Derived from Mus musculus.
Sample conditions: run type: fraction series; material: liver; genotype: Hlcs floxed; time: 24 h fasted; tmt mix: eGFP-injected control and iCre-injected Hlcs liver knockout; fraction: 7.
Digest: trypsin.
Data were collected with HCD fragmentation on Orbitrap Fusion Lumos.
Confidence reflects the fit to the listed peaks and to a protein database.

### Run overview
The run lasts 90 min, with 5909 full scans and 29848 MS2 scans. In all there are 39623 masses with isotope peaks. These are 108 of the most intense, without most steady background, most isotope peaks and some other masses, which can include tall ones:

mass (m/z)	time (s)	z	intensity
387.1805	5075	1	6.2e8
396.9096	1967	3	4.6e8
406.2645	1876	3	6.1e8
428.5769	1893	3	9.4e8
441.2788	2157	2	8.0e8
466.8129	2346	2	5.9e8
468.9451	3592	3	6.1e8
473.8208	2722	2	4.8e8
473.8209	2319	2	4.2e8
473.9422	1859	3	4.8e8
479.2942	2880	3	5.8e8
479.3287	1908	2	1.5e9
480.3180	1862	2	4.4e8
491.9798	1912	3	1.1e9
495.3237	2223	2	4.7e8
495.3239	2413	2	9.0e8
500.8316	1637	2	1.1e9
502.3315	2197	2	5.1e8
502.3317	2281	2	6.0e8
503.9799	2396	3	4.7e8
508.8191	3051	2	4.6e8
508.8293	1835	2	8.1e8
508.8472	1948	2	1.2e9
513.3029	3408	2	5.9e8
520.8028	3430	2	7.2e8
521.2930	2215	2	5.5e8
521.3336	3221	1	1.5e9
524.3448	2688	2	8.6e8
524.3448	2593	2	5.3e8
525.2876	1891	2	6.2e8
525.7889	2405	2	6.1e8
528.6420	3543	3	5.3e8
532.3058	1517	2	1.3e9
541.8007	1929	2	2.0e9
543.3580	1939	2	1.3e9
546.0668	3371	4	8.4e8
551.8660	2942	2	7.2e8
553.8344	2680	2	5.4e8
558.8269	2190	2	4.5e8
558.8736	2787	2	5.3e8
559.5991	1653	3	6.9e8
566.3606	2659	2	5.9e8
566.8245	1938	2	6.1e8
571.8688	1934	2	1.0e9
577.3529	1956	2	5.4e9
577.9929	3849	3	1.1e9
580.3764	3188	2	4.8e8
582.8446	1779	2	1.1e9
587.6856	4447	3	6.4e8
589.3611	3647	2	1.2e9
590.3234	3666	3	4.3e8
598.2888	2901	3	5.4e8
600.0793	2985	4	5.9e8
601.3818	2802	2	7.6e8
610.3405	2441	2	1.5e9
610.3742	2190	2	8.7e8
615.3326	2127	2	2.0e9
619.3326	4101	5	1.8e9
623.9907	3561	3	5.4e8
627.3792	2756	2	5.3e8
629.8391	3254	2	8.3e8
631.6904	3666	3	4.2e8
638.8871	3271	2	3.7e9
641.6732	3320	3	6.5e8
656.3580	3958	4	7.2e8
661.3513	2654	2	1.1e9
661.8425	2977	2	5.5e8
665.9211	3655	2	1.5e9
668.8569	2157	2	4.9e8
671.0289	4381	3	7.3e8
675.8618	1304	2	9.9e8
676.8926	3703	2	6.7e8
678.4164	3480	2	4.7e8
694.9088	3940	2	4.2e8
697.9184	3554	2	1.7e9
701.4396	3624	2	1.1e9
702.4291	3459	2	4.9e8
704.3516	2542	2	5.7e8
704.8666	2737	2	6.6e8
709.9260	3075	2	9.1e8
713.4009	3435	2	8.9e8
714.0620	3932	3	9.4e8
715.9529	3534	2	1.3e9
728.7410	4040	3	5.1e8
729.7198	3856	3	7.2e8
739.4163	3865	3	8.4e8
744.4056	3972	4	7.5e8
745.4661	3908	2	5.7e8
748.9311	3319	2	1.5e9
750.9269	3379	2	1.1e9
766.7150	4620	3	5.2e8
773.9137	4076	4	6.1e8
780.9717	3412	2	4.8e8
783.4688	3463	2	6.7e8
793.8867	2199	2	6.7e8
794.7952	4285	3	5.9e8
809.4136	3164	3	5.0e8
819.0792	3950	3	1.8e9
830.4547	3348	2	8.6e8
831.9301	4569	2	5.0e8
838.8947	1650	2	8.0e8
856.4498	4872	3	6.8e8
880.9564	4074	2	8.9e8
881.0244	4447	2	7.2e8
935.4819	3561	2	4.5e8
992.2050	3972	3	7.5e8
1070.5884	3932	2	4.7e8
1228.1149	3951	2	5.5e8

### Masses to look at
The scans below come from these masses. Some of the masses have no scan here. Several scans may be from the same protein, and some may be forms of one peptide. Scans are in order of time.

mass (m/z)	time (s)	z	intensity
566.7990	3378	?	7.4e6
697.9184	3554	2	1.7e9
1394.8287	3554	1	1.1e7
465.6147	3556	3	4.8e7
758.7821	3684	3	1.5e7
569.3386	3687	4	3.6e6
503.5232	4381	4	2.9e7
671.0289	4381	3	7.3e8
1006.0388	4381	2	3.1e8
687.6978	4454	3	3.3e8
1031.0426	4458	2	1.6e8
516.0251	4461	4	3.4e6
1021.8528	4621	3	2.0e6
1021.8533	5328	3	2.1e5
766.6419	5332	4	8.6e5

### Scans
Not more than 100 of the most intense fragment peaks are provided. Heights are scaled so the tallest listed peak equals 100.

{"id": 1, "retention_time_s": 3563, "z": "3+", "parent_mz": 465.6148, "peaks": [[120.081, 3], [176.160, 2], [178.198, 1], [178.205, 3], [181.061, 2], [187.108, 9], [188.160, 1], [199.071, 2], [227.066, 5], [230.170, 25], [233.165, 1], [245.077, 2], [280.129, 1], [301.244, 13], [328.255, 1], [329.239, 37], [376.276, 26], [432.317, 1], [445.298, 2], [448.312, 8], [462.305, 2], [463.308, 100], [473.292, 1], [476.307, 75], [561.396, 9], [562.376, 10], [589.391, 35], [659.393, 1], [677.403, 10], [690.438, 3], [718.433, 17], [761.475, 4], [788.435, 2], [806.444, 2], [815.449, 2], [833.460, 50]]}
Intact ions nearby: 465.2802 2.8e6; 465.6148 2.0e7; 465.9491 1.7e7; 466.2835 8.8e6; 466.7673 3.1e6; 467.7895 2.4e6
Matched peaks:
| m/z | ion |
|---|---|
| 120.08 | imm(F) |
| 187.11 | int VS |
| 227.07 | int ED-H2O |
| 230.17 | tag ion |
| 245.08 | int ED |
| 301.24 | a1 |
| 329.24 | b1 |
| 376.28 | y1 |
| 445.30 | y2-H2O |
| 448.31 | a2 |
| 463.31 | y2 |
| 476.31 | b2 |
| 561.40 | a3 |
| 562.38 | y3 |
| 589.39 | b3 |
| 659.39 | y4-H2O |
| 677.40 | y4 |
| 690.44 | a4 |
| 718.43 | b4 |
| 788.44 | y5-H2O |
| 806.44 | y5 |
| 815.45 | b5-H2O |
| 833.46 | b5 |
Plausible peptides: {"(+229.16)-VFIEDVSK(+229.16)": 0.99}

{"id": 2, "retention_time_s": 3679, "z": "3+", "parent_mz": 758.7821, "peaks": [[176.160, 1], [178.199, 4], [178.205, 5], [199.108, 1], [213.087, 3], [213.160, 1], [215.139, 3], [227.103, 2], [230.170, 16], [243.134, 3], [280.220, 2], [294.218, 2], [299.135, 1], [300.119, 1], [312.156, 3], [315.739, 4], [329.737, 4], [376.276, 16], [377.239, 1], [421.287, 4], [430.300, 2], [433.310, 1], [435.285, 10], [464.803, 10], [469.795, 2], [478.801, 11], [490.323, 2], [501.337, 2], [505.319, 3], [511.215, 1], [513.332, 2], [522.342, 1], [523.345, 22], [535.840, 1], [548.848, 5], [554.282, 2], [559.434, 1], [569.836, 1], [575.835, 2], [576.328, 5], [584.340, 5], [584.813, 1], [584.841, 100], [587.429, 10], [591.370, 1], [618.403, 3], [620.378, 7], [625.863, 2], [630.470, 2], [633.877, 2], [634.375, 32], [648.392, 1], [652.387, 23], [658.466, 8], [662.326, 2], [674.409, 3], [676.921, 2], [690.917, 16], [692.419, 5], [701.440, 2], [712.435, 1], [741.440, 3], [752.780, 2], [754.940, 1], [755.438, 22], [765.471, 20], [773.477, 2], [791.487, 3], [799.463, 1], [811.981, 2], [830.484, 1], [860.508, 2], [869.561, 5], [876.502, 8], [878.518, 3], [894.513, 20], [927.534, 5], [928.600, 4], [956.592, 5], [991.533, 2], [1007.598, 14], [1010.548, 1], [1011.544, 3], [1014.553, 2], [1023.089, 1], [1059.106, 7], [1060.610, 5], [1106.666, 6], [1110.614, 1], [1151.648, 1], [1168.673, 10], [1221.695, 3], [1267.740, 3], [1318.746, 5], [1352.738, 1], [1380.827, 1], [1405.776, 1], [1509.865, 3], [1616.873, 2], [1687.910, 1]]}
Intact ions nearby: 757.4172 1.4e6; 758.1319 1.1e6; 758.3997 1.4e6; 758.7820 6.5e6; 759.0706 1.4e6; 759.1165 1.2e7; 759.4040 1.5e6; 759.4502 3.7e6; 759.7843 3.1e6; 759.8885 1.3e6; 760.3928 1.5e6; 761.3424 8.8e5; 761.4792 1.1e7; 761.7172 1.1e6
Matched peaks:
| m/z | ion |
|---|---|
| 213.09 | int PD |
| 213.16 | int VL |
| 215.14 | int LE-CO |
| 230.17 | tag ion |
| 243.13 | int LE |
| 294.22 | b1 2+ |
| 299.14 | int PNS |
| 300.12 | int SPD |
| 312.16 | int PDV |
| 329.74 | b2 2+ |
| 376.28 | y1 |
| 435.29 | b4 2+ |
| 469.80 | b5-H2O 2+ |
| 478.80 | b5 2+ |
| 511.22 | int PNSPD |
| 523.35 | y2 |
| 554.28 | int PDVLE |
| 559.43 | a1 |
| 575.84 | b7-H2O 2+ |
| 576.33 | b7-NH3 2+ |
| 584.84 | b7 2+ |
| 587.43 | b1 |
| 625.86 | b8-NH3 2+ |
| 630.47 | a2 |
| 634.38 | b8 2+ |
| 652.39 | y3 |
| 658.47 | b2 |
| 690.92 | b9 2+ |
| 752.78 | p-H2O 3+ |
| 755.44 | b10 2+ |
| 765.47 | y4 |
| 811.98 | b11 2+ |
| 869.56 | b4 |
| 876.50 | b12 2+ |
| 894.51 | y5 |
| 928.60 | a5 |
| 956.59 | b5 |
| 1007.60 | y6 |
| 1106.67 | y7 |
| 1151.65 | b7-NH3 |
| 1168.67 | b7 |
| 1221.70 | y8 |
| 1267.74 | b8 |
| 1318.75 | y9 |
| 1380.83 | b9 |
| 1405.78 | y10 |
| 1509.87 | b10 |
| 1616.87 | y12 |
| 1687.91 | y13 |
Plausible peptides: {"(+229.16)-K(+229.16)APNSPDVLEIEFK(+229.16)": 0.99}

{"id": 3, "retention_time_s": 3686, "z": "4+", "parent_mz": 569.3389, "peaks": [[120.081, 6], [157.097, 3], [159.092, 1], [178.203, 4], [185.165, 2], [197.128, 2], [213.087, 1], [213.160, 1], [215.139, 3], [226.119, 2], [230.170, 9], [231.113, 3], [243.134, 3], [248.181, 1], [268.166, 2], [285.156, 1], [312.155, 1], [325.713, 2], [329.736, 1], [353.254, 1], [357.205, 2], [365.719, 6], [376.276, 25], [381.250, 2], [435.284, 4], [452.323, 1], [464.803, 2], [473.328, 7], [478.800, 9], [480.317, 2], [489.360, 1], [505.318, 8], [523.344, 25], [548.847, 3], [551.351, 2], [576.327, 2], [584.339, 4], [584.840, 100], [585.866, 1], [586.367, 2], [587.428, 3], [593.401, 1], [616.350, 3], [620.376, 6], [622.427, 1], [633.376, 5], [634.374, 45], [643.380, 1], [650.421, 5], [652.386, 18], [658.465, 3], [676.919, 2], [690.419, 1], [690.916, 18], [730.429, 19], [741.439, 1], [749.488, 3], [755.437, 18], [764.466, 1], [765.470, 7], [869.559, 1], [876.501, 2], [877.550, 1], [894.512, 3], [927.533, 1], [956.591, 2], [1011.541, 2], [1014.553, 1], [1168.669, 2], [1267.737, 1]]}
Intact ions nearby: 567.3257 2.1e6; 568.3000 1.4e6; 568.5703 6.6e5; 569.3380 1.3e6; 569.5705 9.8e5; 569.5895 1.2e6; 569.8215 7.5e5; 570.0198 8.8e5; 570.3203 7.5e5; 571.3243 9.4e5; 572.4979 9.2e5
The same neutral mass as scan 2, in a different charge state and at about the same time. Shared peaks include scan 2's b9 2+, b10 2+, b12 2+, y1, y2, y3, y4 and y5.
Matched peaks:
| m/z | ion |
|---|---|
| 120.08 | imm(F) |
| 185.17 | int VL-CO |
| 213.09 | int PD |
| 213.16 | int VL |
| 215.14 | int LE-CO |
| 230.17 | tag ion |
| 243.13 | int LE |
| 312.16 | int PDV |
| 329.74 | b2 2+ |
| 376.28 | y1 |
| 435.28 | b4 2+ |
| 478.80 | b5 2+ |
| 523.34 | y2 |
| 576.33 | b7-NH3 2+ |
| 584.84 | b7 2+ |
| 587.43 | b1 |
| 634.37 | b8 2+ |
| 652.39 | y3 |
| 658.47 | b2 |
| 690.92 | b9 2+ |
| 755.44 | b10 2+ |
| 765.47 | y4 |
| 869.56 | b4 |
| 876.50 | b12 2+ |
| 894.51 | y5 |
| 956.59 | b5 |
| 1168.67 | b7 |
| 1267.74 | b8 |
Plausible peptides: {"(+229.16)-K(+229.16)APNSPDVLEIEFK(+229.16)": 0.99}

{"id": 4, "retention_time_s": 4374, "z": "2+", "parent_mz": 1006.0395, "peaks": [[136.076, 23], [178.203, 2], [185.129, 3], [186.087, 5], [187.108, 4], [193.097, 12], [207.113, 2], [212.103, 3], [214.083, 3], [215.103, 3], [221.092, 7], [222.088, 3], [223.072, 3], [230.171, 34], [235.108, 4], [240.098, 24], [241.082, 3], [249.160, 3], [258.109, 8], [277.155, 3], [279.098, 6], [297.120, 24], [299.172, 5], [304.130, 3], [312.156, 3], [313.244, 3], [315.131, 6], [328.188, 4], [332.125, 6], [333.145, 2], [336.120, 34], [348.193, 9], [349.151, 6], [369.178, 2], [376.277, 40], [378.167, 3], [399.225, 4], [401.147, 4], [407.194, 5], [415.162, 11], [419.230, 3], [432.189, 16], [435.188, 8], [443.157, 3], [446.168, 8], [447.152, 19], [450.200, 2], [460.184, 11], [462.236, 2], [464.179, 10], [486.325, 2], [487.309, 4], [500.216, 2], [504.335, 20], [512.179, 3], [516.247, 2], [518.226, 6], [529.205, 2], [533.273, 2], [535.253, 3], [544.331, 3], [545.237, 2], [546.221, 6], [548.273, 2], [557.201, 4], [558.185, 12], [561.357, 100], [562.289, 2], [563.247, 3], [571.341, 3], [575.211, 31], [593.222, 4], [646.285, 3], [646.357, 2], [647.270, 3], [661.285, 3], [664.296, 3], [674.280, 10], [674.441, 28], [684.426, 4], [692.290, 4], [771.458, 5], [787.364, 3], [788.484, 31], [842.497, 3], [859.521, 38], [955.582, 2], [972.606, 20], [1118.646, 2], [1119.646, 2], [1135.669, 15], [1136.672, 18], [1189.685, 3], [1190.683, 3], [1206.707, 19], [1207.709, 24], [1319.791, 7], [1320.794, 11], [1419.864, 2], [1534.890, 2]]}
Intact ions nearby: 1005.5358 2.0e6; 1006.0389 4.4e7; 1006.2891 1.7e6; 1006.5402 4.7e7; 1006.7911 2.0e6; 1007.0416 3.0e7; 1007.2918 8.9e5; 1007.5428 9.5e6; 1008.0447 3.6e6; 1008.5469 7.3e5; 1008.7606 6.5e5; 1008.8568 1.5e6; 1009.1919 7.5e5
Matched peaks:
| m/z | ion |
|---|---|
| 136.08 | imm(Y) |
| 185.13 | int IA |
| 186.09 | int QG |
| 187.11 | int DV-CO |
| 193.10 | int GY-CO |
| 207.11 | int AY-CO |
| 215.10 | int DV |
| 221.09 | int GY |
| 230.17 | tag ion |
| 235.11 | int AY |
| 240.10 | b2-H2O |
| 241.08 | b2-NH3 |
| 249.16 | int YL-CO |
| 258.11 | b2 |
| 277.16 | int YL |
| 279.10 | int YD |
| 297.12 | b3-H2O |
| 299.17 | int LAN |
| 315.13 | b3 |
| 328.19 | int DVI |
| 336.12 | int GYD |
| 348.19 | int IAY |
| 349.15 | int QGY |
| 376.28 | y1 |
| 378.17 | int YDV |
| 399.23 | int DVIA |
| 419.23 | int AYLA |
| 435.19 | int GYDV |
| 460.18 | b4-H2O |
| 462.24 | int YLAN |
| 464.18 | int QGYD |
| 486.33 | y2-H2O |
| 487.31 | y2-NH3 |
| 504.34 | y2 |
| 544.33 | y3-NH3 |
| 561.36 | y3 |
| 575.21 | b5-H2O |
| 593.22 | b5 |
| 664.30 | a6 |
| 674.28 | b6-H2O |
| 674.44 | y4 |
| 692.29 | b6 |
| 771.46 | y5-NH3 |
| 787.36 | b7-H2O |
| 788.48 | y5 |
| 842.50 | y6-NH3 |
| 859.52 | y6 |
| 955.58 | y7-NH3 |
| 972.61 | y7 |
| 1118.65 | y8-NH3 |
| 1119.65 | y8-NH3 isotope |
| 1135.67 | y8 |
| 1136.67 | y8 isotope |
| 1189.69 | y9-NH3 |
| 1190.68 | y9-NH3 isotope |
| 1206.71 | y9 |
| 1207.71 | y9 isotope |
| 1319.79 | y10 |
Plausible peptides: {"EQGYDVIAYLANIGQK(+229.16)": 0.99}

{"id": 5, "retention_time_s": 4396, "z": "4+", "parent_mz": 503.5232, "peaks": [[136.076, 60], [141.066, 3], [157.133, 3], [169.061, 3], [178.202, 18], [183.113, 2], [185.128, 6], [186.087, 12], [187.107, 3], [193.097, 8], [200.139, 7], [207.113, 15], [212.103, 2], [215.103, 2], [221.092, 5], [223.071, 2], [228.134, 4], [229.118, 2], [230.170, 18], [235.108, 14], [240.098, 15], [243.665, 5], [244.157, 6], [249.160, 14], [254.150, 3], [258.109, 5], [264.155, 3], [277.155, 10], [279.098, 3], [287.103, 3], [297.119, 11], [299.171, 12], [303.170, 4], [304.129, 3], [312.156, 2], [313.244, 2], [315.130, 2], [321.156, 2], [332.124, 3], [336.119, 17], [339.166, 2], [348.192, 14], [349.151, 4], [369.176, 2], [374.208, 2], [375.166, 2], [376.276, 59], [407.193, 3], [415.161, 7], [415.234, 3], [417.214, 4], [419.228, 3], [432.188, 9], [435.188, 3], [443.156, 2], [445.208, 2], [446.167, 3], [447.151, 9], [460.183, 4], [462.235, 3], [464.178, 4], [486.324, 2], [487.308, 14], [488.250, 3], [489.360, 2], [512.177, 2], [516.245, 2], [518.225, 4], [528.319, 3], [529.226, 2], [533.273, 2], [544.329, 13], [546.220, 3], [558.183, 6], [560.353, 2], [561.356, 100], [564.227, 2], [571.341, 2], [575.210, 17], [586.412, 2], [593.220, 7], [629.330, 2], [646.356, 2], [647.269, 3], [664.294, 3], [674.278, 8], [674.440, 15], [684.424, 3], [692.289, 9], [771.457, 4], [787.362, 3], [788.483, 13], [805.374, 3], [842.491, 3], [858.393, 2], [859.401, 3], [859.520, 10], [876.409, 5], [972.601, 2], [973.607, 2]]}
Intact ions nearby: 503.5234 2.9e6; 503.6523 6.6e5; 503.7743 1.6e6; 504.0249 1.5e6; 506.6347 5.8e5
The same neutral mass as scan 4, in a different charge state and at about the same time. Shared peaks include scan 4's b5, b6, y1, y3, y4, y5, y6 and y7.
Matched peaks:
| m/z | ion |
|---|---|
| 136.08 | imm(Y) |
| 157.13 | int IA-CO |
| 185.13 | int IA |
| 186.09 | int QG |
| 187.11 | int DV-CO |
| 193.10 | int GY-CO |
| 200.14 | int NI-CO |
| 207.11 | int AY-CO |
| 215.10 | int DV |
| 221.09 | int GY |
| 228.13 | int NI |
| 230.17 | tag ion |
| 235.11 | int AY |
| 240.10 | b2-H2O |
| 244.16 | y2-NH3 2+ |
| 249.16 | int YL-CO |
| 258.11 | b2 |
| 277.16 | int YL |
| 279.10 | int YD |
| 297.12 | b3-H2O |
| 299.17 | int LAN |
| 315.13 | b3 |
| 336.12 | int GYD |
| 348.19 | int IAY |
| 349.15 | int QGY |
| 376.28 | y1 |
| 419.23 | int AYLA |
| 435.19 | int GYDV |
| 460.18 | b4-H2O |
| 462.24 | int YLAN |
| 464.18 | int QGYD |
| 486.32 | y2-H2O |
| 487.31 | y2-NH3 |
| 544.33 | y3-NH3 |
| 561.36 | y3 |
| 575.21 | b5-H2O |
| 593.22 | b5 |
| 664.29 | a6 |
| 674.28 | b6-H2O |
| 674.44 | y4 |
| 692.29 | b6 |
| 771.46 | y5-NH3 |
| 787.36 | b7-H2O |
| 788.48 | y5 |
| 805.37 | b7 |
| 842.49 | y6-NH3 |
| 858.39 | b8-H2O |
| 859.52 | y6 |
| 876.41 | b8 |
| 972.60 | y7 |
| 973.61 | y7 isotope |
Plausible peptides: {"EQGYDVIAYLANIGQK(+229.16)": 0.99}

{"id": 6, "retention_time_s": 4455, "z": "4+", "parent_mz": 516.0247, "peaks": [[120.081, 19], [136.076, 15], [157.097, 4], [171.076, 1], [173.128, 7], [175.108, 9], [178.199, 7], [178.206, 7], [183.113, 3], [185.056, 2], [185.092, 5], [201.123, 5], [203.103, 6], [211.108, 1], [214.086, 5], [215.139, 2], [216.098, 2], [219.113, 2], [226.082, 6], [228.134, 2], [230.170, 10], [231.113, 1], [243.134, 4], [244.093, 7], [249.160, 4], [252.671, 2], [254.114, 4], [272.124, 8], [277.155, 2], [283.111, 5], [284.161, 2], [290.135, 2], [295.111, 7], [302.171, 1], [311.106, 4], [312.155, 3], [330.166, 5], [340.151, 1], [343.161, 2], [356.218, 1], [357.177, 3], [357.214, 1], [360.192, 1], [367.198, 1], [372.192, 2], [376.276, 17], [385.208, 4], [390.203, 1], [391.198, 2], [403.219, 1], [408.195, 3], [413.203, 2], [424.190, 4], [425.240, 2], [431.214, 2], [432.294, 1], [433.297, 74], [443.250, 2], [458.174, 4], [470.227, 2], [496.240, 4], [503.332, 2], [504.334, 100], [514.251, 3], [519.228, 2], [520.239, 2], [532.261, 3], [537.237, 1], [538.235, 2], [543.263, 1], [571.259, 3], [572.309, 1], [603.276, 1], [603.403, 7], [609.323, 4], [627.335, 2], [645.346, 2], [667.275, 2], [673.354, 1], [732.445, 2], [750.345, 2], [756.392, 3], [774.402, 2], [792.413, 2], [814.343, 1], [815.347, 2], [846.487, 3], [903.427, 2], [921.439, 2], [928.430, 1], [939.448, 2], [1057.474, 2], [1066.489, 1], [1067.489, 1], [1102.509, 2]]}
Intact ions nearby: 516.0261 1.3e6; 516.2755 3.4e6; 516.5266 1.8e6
Matched peaks:
| m/z | ion |
|---|---|
| 120.08 | imm(F) |
| 136.08 | imm(Y) |
| 173.13 | int SL-CO |
| 175.11 | a2 |
| 183.11 | int SL-H2O |
| 185.09 | b2-H2O |
| 201.12 | int SL |
| 203.10 | b2 |
| 215.14 | int LE-CO |
| 216.10 | int NE-CO |
| 226.08 | int NE-H2O |
| 228.13 | int LN |
| 230.17 | tag ion |
| 243.13 | int LE |
| 244.09 | int NE |
| 249.16 | int YL-CO |
| 252.67 | y3 2+ |
| 272.12 | b3-H2O |
| 277.16 | int YL |
| 283.11 | int M(+15.99)Y-CO |
| 284.16 | int TSL-H2O |
| 290.14 | b3 |
| 295.11 | int FM(+15.99) |
| 302.17 | int TSL |
| 311.11 | int M(+15.99)Y |
| 312.16 | int SLE-H2O |
| 330.17 | int SLE |
| 343.16 | int NEV |
| 356.22 | int LEL |
| 357.18 | int LNE |
| 372.19 | int ELF-H2O |
| 376.28 | y1 |
| 385.21 | b4-H2O |
| 390.20 | int ELF |
| 391.20 | int YLN |
| 403.22 | b4 |
| 408.20 | int LFM(+15.99) |
| 424.19 | int M(+15.99)YL |
| 431.21 | int TSLE |
| 433.30 | y2 |
| 443.25 | int SLEL |
| 458.17 | int FM(+15.99)Y |
| 504.33 | y3 |
| 514.25 | b5-H2O |
| 520.24 | int YLNE |
| 532.26 | b5 |
| 537.24 | int ELFM(+15.99) |
| 538.24 | int M(+15.99)YLN |
| 571.26 | int LFM(+15.99)Y |
| 603.40 | y4 |
| 627.34 | b6-H2O |
| 645.35 | b6 |
| 732.45 | y5 |
| 774.40 | b7-H2O |
| 792.41 | b7 |
| 846.49 | y6 |
| 921.44 | b8-H2O |
| 939.45 | b8 |
| 1102.51 | b9 |
Plausible peptides: {"TTSLELFM(+15.99)YLNEVAGK(+229.16)": 0.99}

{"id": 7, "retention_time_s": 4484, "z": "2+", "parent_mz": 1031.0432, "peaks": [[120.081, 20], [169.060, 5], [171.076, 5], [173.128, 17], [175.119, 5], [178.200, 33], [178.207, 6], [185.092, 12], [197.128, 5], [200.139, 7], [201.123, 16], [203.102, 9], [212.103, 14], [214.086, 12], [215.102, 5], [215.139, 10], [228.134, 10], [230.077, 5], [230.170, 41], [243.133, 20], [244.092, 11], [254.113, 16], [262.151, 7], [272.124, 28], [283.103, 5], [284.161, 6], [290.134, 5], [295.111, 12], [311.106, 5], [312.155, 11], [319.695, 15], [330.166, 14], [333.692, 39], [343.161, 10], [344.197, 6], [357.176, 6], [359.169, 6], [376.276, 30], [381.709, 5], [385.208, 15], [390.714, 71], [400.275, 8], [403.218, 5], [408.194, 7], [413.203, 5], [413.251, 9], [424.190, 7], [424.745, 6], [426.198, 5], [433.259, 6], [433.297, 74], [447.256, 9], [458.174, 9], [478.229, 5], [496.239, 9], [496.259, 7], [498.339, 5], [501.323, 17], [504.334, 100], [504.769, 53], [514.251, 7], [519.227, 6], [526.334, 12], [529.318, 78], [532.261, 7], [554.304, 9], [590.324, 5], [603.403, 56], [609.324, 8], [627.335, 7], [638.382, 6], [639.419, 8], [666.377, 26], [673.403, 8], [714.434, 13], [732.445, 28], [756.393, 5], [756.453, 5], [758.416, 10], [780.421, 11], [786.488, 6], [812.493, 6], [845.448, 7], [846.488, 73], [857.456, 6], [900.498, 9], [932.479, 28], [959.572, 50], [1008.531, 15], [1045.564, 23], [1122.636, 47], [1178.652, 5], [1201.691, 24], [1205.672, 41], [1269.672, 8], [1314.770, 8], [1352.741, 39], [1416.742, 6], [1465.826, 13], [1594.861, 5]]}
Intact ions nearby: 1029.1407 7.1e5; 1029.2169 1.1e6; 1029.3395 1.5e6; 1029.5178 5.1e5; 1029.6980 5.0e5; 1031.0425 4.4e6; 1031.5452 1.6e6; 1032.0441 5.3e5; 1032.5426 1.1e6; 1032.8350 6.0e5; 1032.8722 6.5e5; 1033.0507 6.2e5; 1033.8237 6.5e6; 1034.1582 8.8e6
The same neutral mass as scan 6, in a different charge state and at about the same time. Shared peaks include that scan's b4, b5, y1, y2, y3, y4, y5 and y6.
Matched peaks:
| m/z | ion |
|---|---|
| 120.08 | imm(F) |
| 185.09 | b2-H2O |
| 203.10 | b2 |
| 228.13 | int VAG |
| 230.17 | tag ion |
| 272.12 | b3-H2O |
| 290.13 | b3 |
| 312.16 | int SLE-H2O |
| 330.17 | int SLE |
| 343.16 | int NEV |
| 357.18 | int LNE |
| 376.28 | y1 |
| 385.21 | b4-H2O |
| 403.22 | b4 |
| 408.19 | int LFM(+15.99) |
| 424.19 | int M(+15.99)YL |
| 433.30 | y2 |
| 458.17 | int FM(+15.99)Y |
| 504.33 | y3 |
| 514.25 | b5-H2O |
| 532.26 | b5 |
| 603.40 | y4 |
| 627.34 | b6-H2O |
| 714.43 | y5-H2O |
| 732.45 | y5 |
| 846.49 | y6 |
| 959.57 | y7 |
| 1122.64 | y8 |
| 1205.67 | y9-CH4SO |
| 1269.67 | y9 |
| 1352.74 | y10-CH4SO |
| 1416.74 | y10 |
| 1465.83 | y11-CH4SO |
| 1594.86 | y12-CH4SO |
Plausible peptides: {"TTSLELFM(+15.99)YLNEVAGK(+229.16)": 0.99}

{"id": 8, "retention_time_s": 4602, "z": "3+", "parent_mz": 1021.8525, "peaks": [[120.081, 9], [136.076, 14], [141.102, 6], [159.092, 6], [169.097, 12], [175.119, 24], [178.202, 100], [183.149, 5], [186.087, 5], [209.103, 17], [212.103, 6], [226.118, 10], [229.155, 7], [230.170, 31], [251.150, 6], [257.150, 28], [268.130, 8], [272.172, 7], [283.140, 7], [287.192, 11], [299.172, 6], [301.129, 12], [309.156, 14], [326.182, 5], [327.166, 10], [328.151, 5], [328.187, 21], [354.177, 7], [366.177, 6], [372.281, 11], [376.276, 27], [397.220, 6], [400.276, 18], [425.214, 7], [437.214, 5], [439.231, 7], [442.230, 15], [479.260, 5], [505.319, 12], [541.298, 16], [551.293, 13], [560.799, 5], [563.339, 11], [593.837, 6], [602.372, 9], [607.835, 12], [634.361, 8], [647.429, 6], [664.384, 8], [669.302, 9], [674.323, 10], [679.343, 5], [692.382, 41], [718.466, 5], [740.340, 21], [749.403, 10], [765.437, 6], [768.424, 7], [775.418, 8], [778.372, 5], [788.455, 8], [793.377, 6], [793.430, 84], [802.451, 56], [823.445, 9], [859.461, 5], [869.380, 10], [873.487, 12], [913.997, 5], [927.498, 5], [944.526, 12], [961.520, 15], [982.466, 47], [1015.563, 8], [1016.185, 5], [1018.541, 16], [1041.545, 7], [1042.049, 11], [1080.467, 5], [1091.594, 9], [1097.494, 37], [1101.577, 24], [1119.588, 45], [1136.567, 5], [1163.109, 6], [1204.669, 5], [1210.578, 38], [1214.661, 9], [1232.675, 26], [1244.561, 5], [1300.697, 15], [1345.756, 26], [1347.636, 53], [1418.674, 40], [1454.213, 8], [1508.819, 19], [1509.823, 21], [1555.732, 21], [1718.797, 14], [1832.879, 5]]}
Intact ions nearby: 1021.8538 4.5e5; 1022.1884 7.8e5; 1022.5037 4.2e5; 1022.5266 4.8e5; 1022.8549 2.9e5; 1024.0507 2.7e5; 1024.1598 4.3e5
Matched peaks:
| m/z | ion |
|---|---|
| 120.08 | imm(F) |
| 136.08 | imm(Y) |
| 141.10 | int PA-CO |
| 169.10 | int PA |
| 175.12 | y1 |
| 209.10 | int HA |
| 226.12 | int PAG |
| 230.17 | tag ion |
| 251.15 | int HL |
| 287.19 | b1 |
| 301.13 | int YH |
| 327.17 | int TPAG |
| 328.15 | int ETP |
| 366.18 | int HLD |
| 372.28 | a2 |
| 400.28 | b2 |
| 437.21 | int AHLD |
| 479.26 | int HLDI |
| 563.34 | b3 |
| 664.38 | a4 |
| 669.30 | y5 |
| 674.32 | y11 2+ |
| 692.38 | b4 |
| 740.34 | y6 |
| 765.44 | a5 |
| 775.42 | b5-H2O |
| 778.37 | y13 2+ |
| 793.43 | b5 |
| 823.45 | b13 2+ |
| 869.38 | y7 |
| 927.50 | b15 2+ |
| 961.52 | b7 |
| 982.47 | y8 |
| 1016.19 | p-NH3 3+ |
| 1018.54 | b8 |
| 1041.55 | b17 2+ |
| 1042.05 | b17 2+ isotope |
| 1080.47 | y9-NH3 |
| 1091.59 | a9 |
| 1097.49 | y9 |
| 1101.58 | b9-H2O |
| 1119.59 | b9 |
| 1210.58 | y10 |
| 1214.66 | b10-H2O |
| 1232.68 | b10 |
| 1345.76 | b11 |
| 1347.64 | y11 |
| 1418.67 | y12 |
| 1508.82 | b12 |
| 1509.82 | b12 isotope |
| 1555.73 | y13 |
| 1718.80 | y14 |
Plausible peptides: {"(+229.16)-GIYETPAGTILYHAHLDIEAFTMDR": 0.99}

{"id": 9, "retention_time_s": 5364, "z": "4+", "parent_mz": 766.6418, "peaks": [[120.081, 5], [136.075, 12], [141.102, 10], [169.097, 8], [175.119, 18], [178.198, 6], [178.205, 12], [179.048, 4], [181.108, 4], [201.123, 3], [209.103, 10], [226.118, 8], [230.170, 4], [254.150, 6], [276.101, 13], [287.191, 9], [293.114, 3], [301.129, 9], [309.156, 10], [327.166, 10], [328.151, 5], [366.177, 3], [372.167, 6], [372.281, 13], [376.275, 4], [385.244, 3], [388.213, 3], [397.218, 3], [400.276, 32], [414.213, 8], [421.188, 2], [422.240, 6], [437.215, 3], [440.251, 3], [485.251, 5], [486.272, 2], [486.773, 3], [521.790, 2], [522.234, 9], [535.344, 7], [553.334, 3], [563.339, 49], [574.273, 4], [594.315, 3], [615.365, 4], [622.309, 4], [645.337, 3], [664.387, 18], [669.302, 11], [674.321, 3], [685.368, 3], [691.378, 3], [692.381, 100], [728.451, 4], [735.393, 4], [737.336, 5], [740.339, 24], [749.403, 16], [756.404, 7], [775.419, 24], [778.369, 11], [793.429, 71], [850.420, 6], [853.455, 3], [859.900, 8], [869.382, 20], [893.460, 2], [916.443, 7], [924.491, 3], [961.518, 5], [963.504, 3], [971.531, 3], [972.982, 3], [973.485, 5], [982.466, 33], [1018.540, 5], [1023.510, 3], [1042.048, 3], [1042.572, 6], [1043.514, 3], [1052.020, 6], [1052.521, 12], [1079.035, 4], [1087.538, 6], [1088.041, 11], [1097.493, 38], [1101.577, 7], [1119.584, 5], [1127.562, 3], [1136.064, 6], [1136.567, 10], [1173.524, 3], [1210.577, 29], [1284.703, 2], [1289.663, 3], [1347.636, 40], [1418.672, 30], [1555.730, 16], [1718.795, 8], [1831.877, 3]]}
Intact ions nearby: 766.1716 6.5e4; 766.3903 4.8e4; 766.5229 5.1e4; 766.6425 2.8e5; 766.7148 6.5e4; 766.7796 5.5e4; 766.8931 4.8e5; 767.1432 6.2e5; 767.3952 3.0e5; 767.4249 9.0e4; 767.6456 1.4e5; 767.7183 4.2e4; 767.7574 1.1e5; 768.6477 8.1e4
Same neutral mass as scan 8, in a different charge state, but 13 min later. The peaks in common include scan 8's y9, y10, y11, y11 2+, y12, y13, y13 2+ and y14.
Matched peaks:
| m/z | ion |
|---|---|
| 120.08 | imm(F) |
| 136.08 | imm(Y) |
| 141.10 | int PA-CO |
| 169.10 | int PA |
| 175.12 | y1 |
| 181.11 | int HA-CO |
| 209.10 | int HA |
| 226.12 | int PAG |
| 230.17 | tag ion |
| 287.19 | b1 |
| 293.11 | int YE |
| 301.13 | int YH |
| 327.17 | int TPAG |
| 328.15 | int ETP |
| 366.18 | int HLD |
| 372.17 | int YHA |
| 372.28 | a2 |
| 385.24 | int GTIL |
| 400.28 | b2 |
| 414.21 | int LYH |
| 421.19 | y3 |
| 437.22 | int AHLD |
| 440.25 | int PAGTI |
| 485.25 | int LYHA |
| 522.23 | y4 |
| 535.34 | a3 |
| 553.33 | int PAGTIL |
| 563.34 | b3 |
| 664.39 | a4 |
| 669.30 | y5 |
| 674.32 | y11 2+ |
| 692.38 | b4 |
| 740.34 | y6 |
| 778.37 | y13 2+ |
| 793.43 | b5 |
| 859.90 | y14 2+ |
| 869.38 | y7 |
| 916.44 | y15 2+ |
| 961.52 | b7 |
| 972.98 | y16 2+ |
| 973.49 | y16 2+ isotope |
| 982.47 | y8 |
| 1018.54 | b8 |
| 1023.51 | y17 2+ |
| 1043.51 | y18-NH3 2+ |
| 1052.02 | y18 2+ |
| 1052.52 | y18 2+ isotope |
| 1079.04 | y19-NH3 2+ |
| 1087.54 | y19 2+ |
| 1088.04 | y19 2+ isotope |
| 1097.49 | y9 |
| 1101.58 | b9-H2O |
| 1119.58 | b9 |
| 1136.06 | y20 2+ |
| 1136.57 | y20 2+ isotope |
| 1210.58 | y10 |
| 1347.64 | y11 |
| 1418.67 | y12 |
| 1555.73 | y13 |
| 1718.80 | y14 |
| 1831.88 | y15 |
Plausible peptides: {"(+229.16)-GIYETPAGTILYHAHLDIEAFTMDR": 0.99}

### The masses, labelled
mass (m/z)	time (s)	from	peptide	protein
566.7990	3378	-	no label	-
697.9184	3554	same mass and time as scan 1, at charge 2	(+229.16)-VFIEDVSK(+229.16)	Ass1
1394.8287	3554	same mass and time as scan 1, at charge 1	(+229.16)-VFIEDVSK(+229.16)	Ass1
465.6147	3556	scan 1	(+229.16)-VFIEDVSK(+229.16)	Ass1
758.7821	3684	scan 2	(+229.16)-K(+229.16)APNSPDVLEIEFK(+229.16)	Ass1
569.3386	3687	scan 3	(+229.16)-K(+229.16)APNSPDVLEIEFK(+229.16)	Ass1
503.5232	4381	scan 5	EQGYDVIAYLANIGQK(+229.16)	Ass1
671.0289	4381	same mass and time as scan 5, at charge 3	EQGYDVIAYLANIGQK(+229.16)	Ass1
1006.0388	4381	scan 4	EQGYDVIAYLANIGQK(+229.16)	Ass1
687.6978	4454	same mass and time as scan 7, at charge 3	TTSLELFM(+15.99)YLNEVAGK(+229.16)	Ass1
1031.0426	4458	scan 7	TTSLELFM(+15.99)YLNEVAGK(+229.16)	Ass1
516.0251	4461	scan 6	TTSLELFM(+15.99)YLNEVAGK(+229.16)	Ass1
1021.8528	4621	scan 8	(+229.16)-GIYETPAGTILYHAHLDIEAFTMDR	Ass1
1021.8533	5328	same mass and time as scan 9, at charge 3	(+229.16)-GIYETPAGTILYHAHLDIEAFTMDR	Ass1
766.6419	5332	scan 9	(+229.16)-GIYETPAGTILYHAHLDIEAFTMDR	Ass1

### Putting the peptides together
- Scans 1, 2, 3, 4, 5, 6, 7, 8 and 9: 5 peptides of Argininosuccinate synthase (Ass1, P16460). These scans cover residues 26-41, 59-66, 215-228, 245-260 and 280-304 of its 412 residues.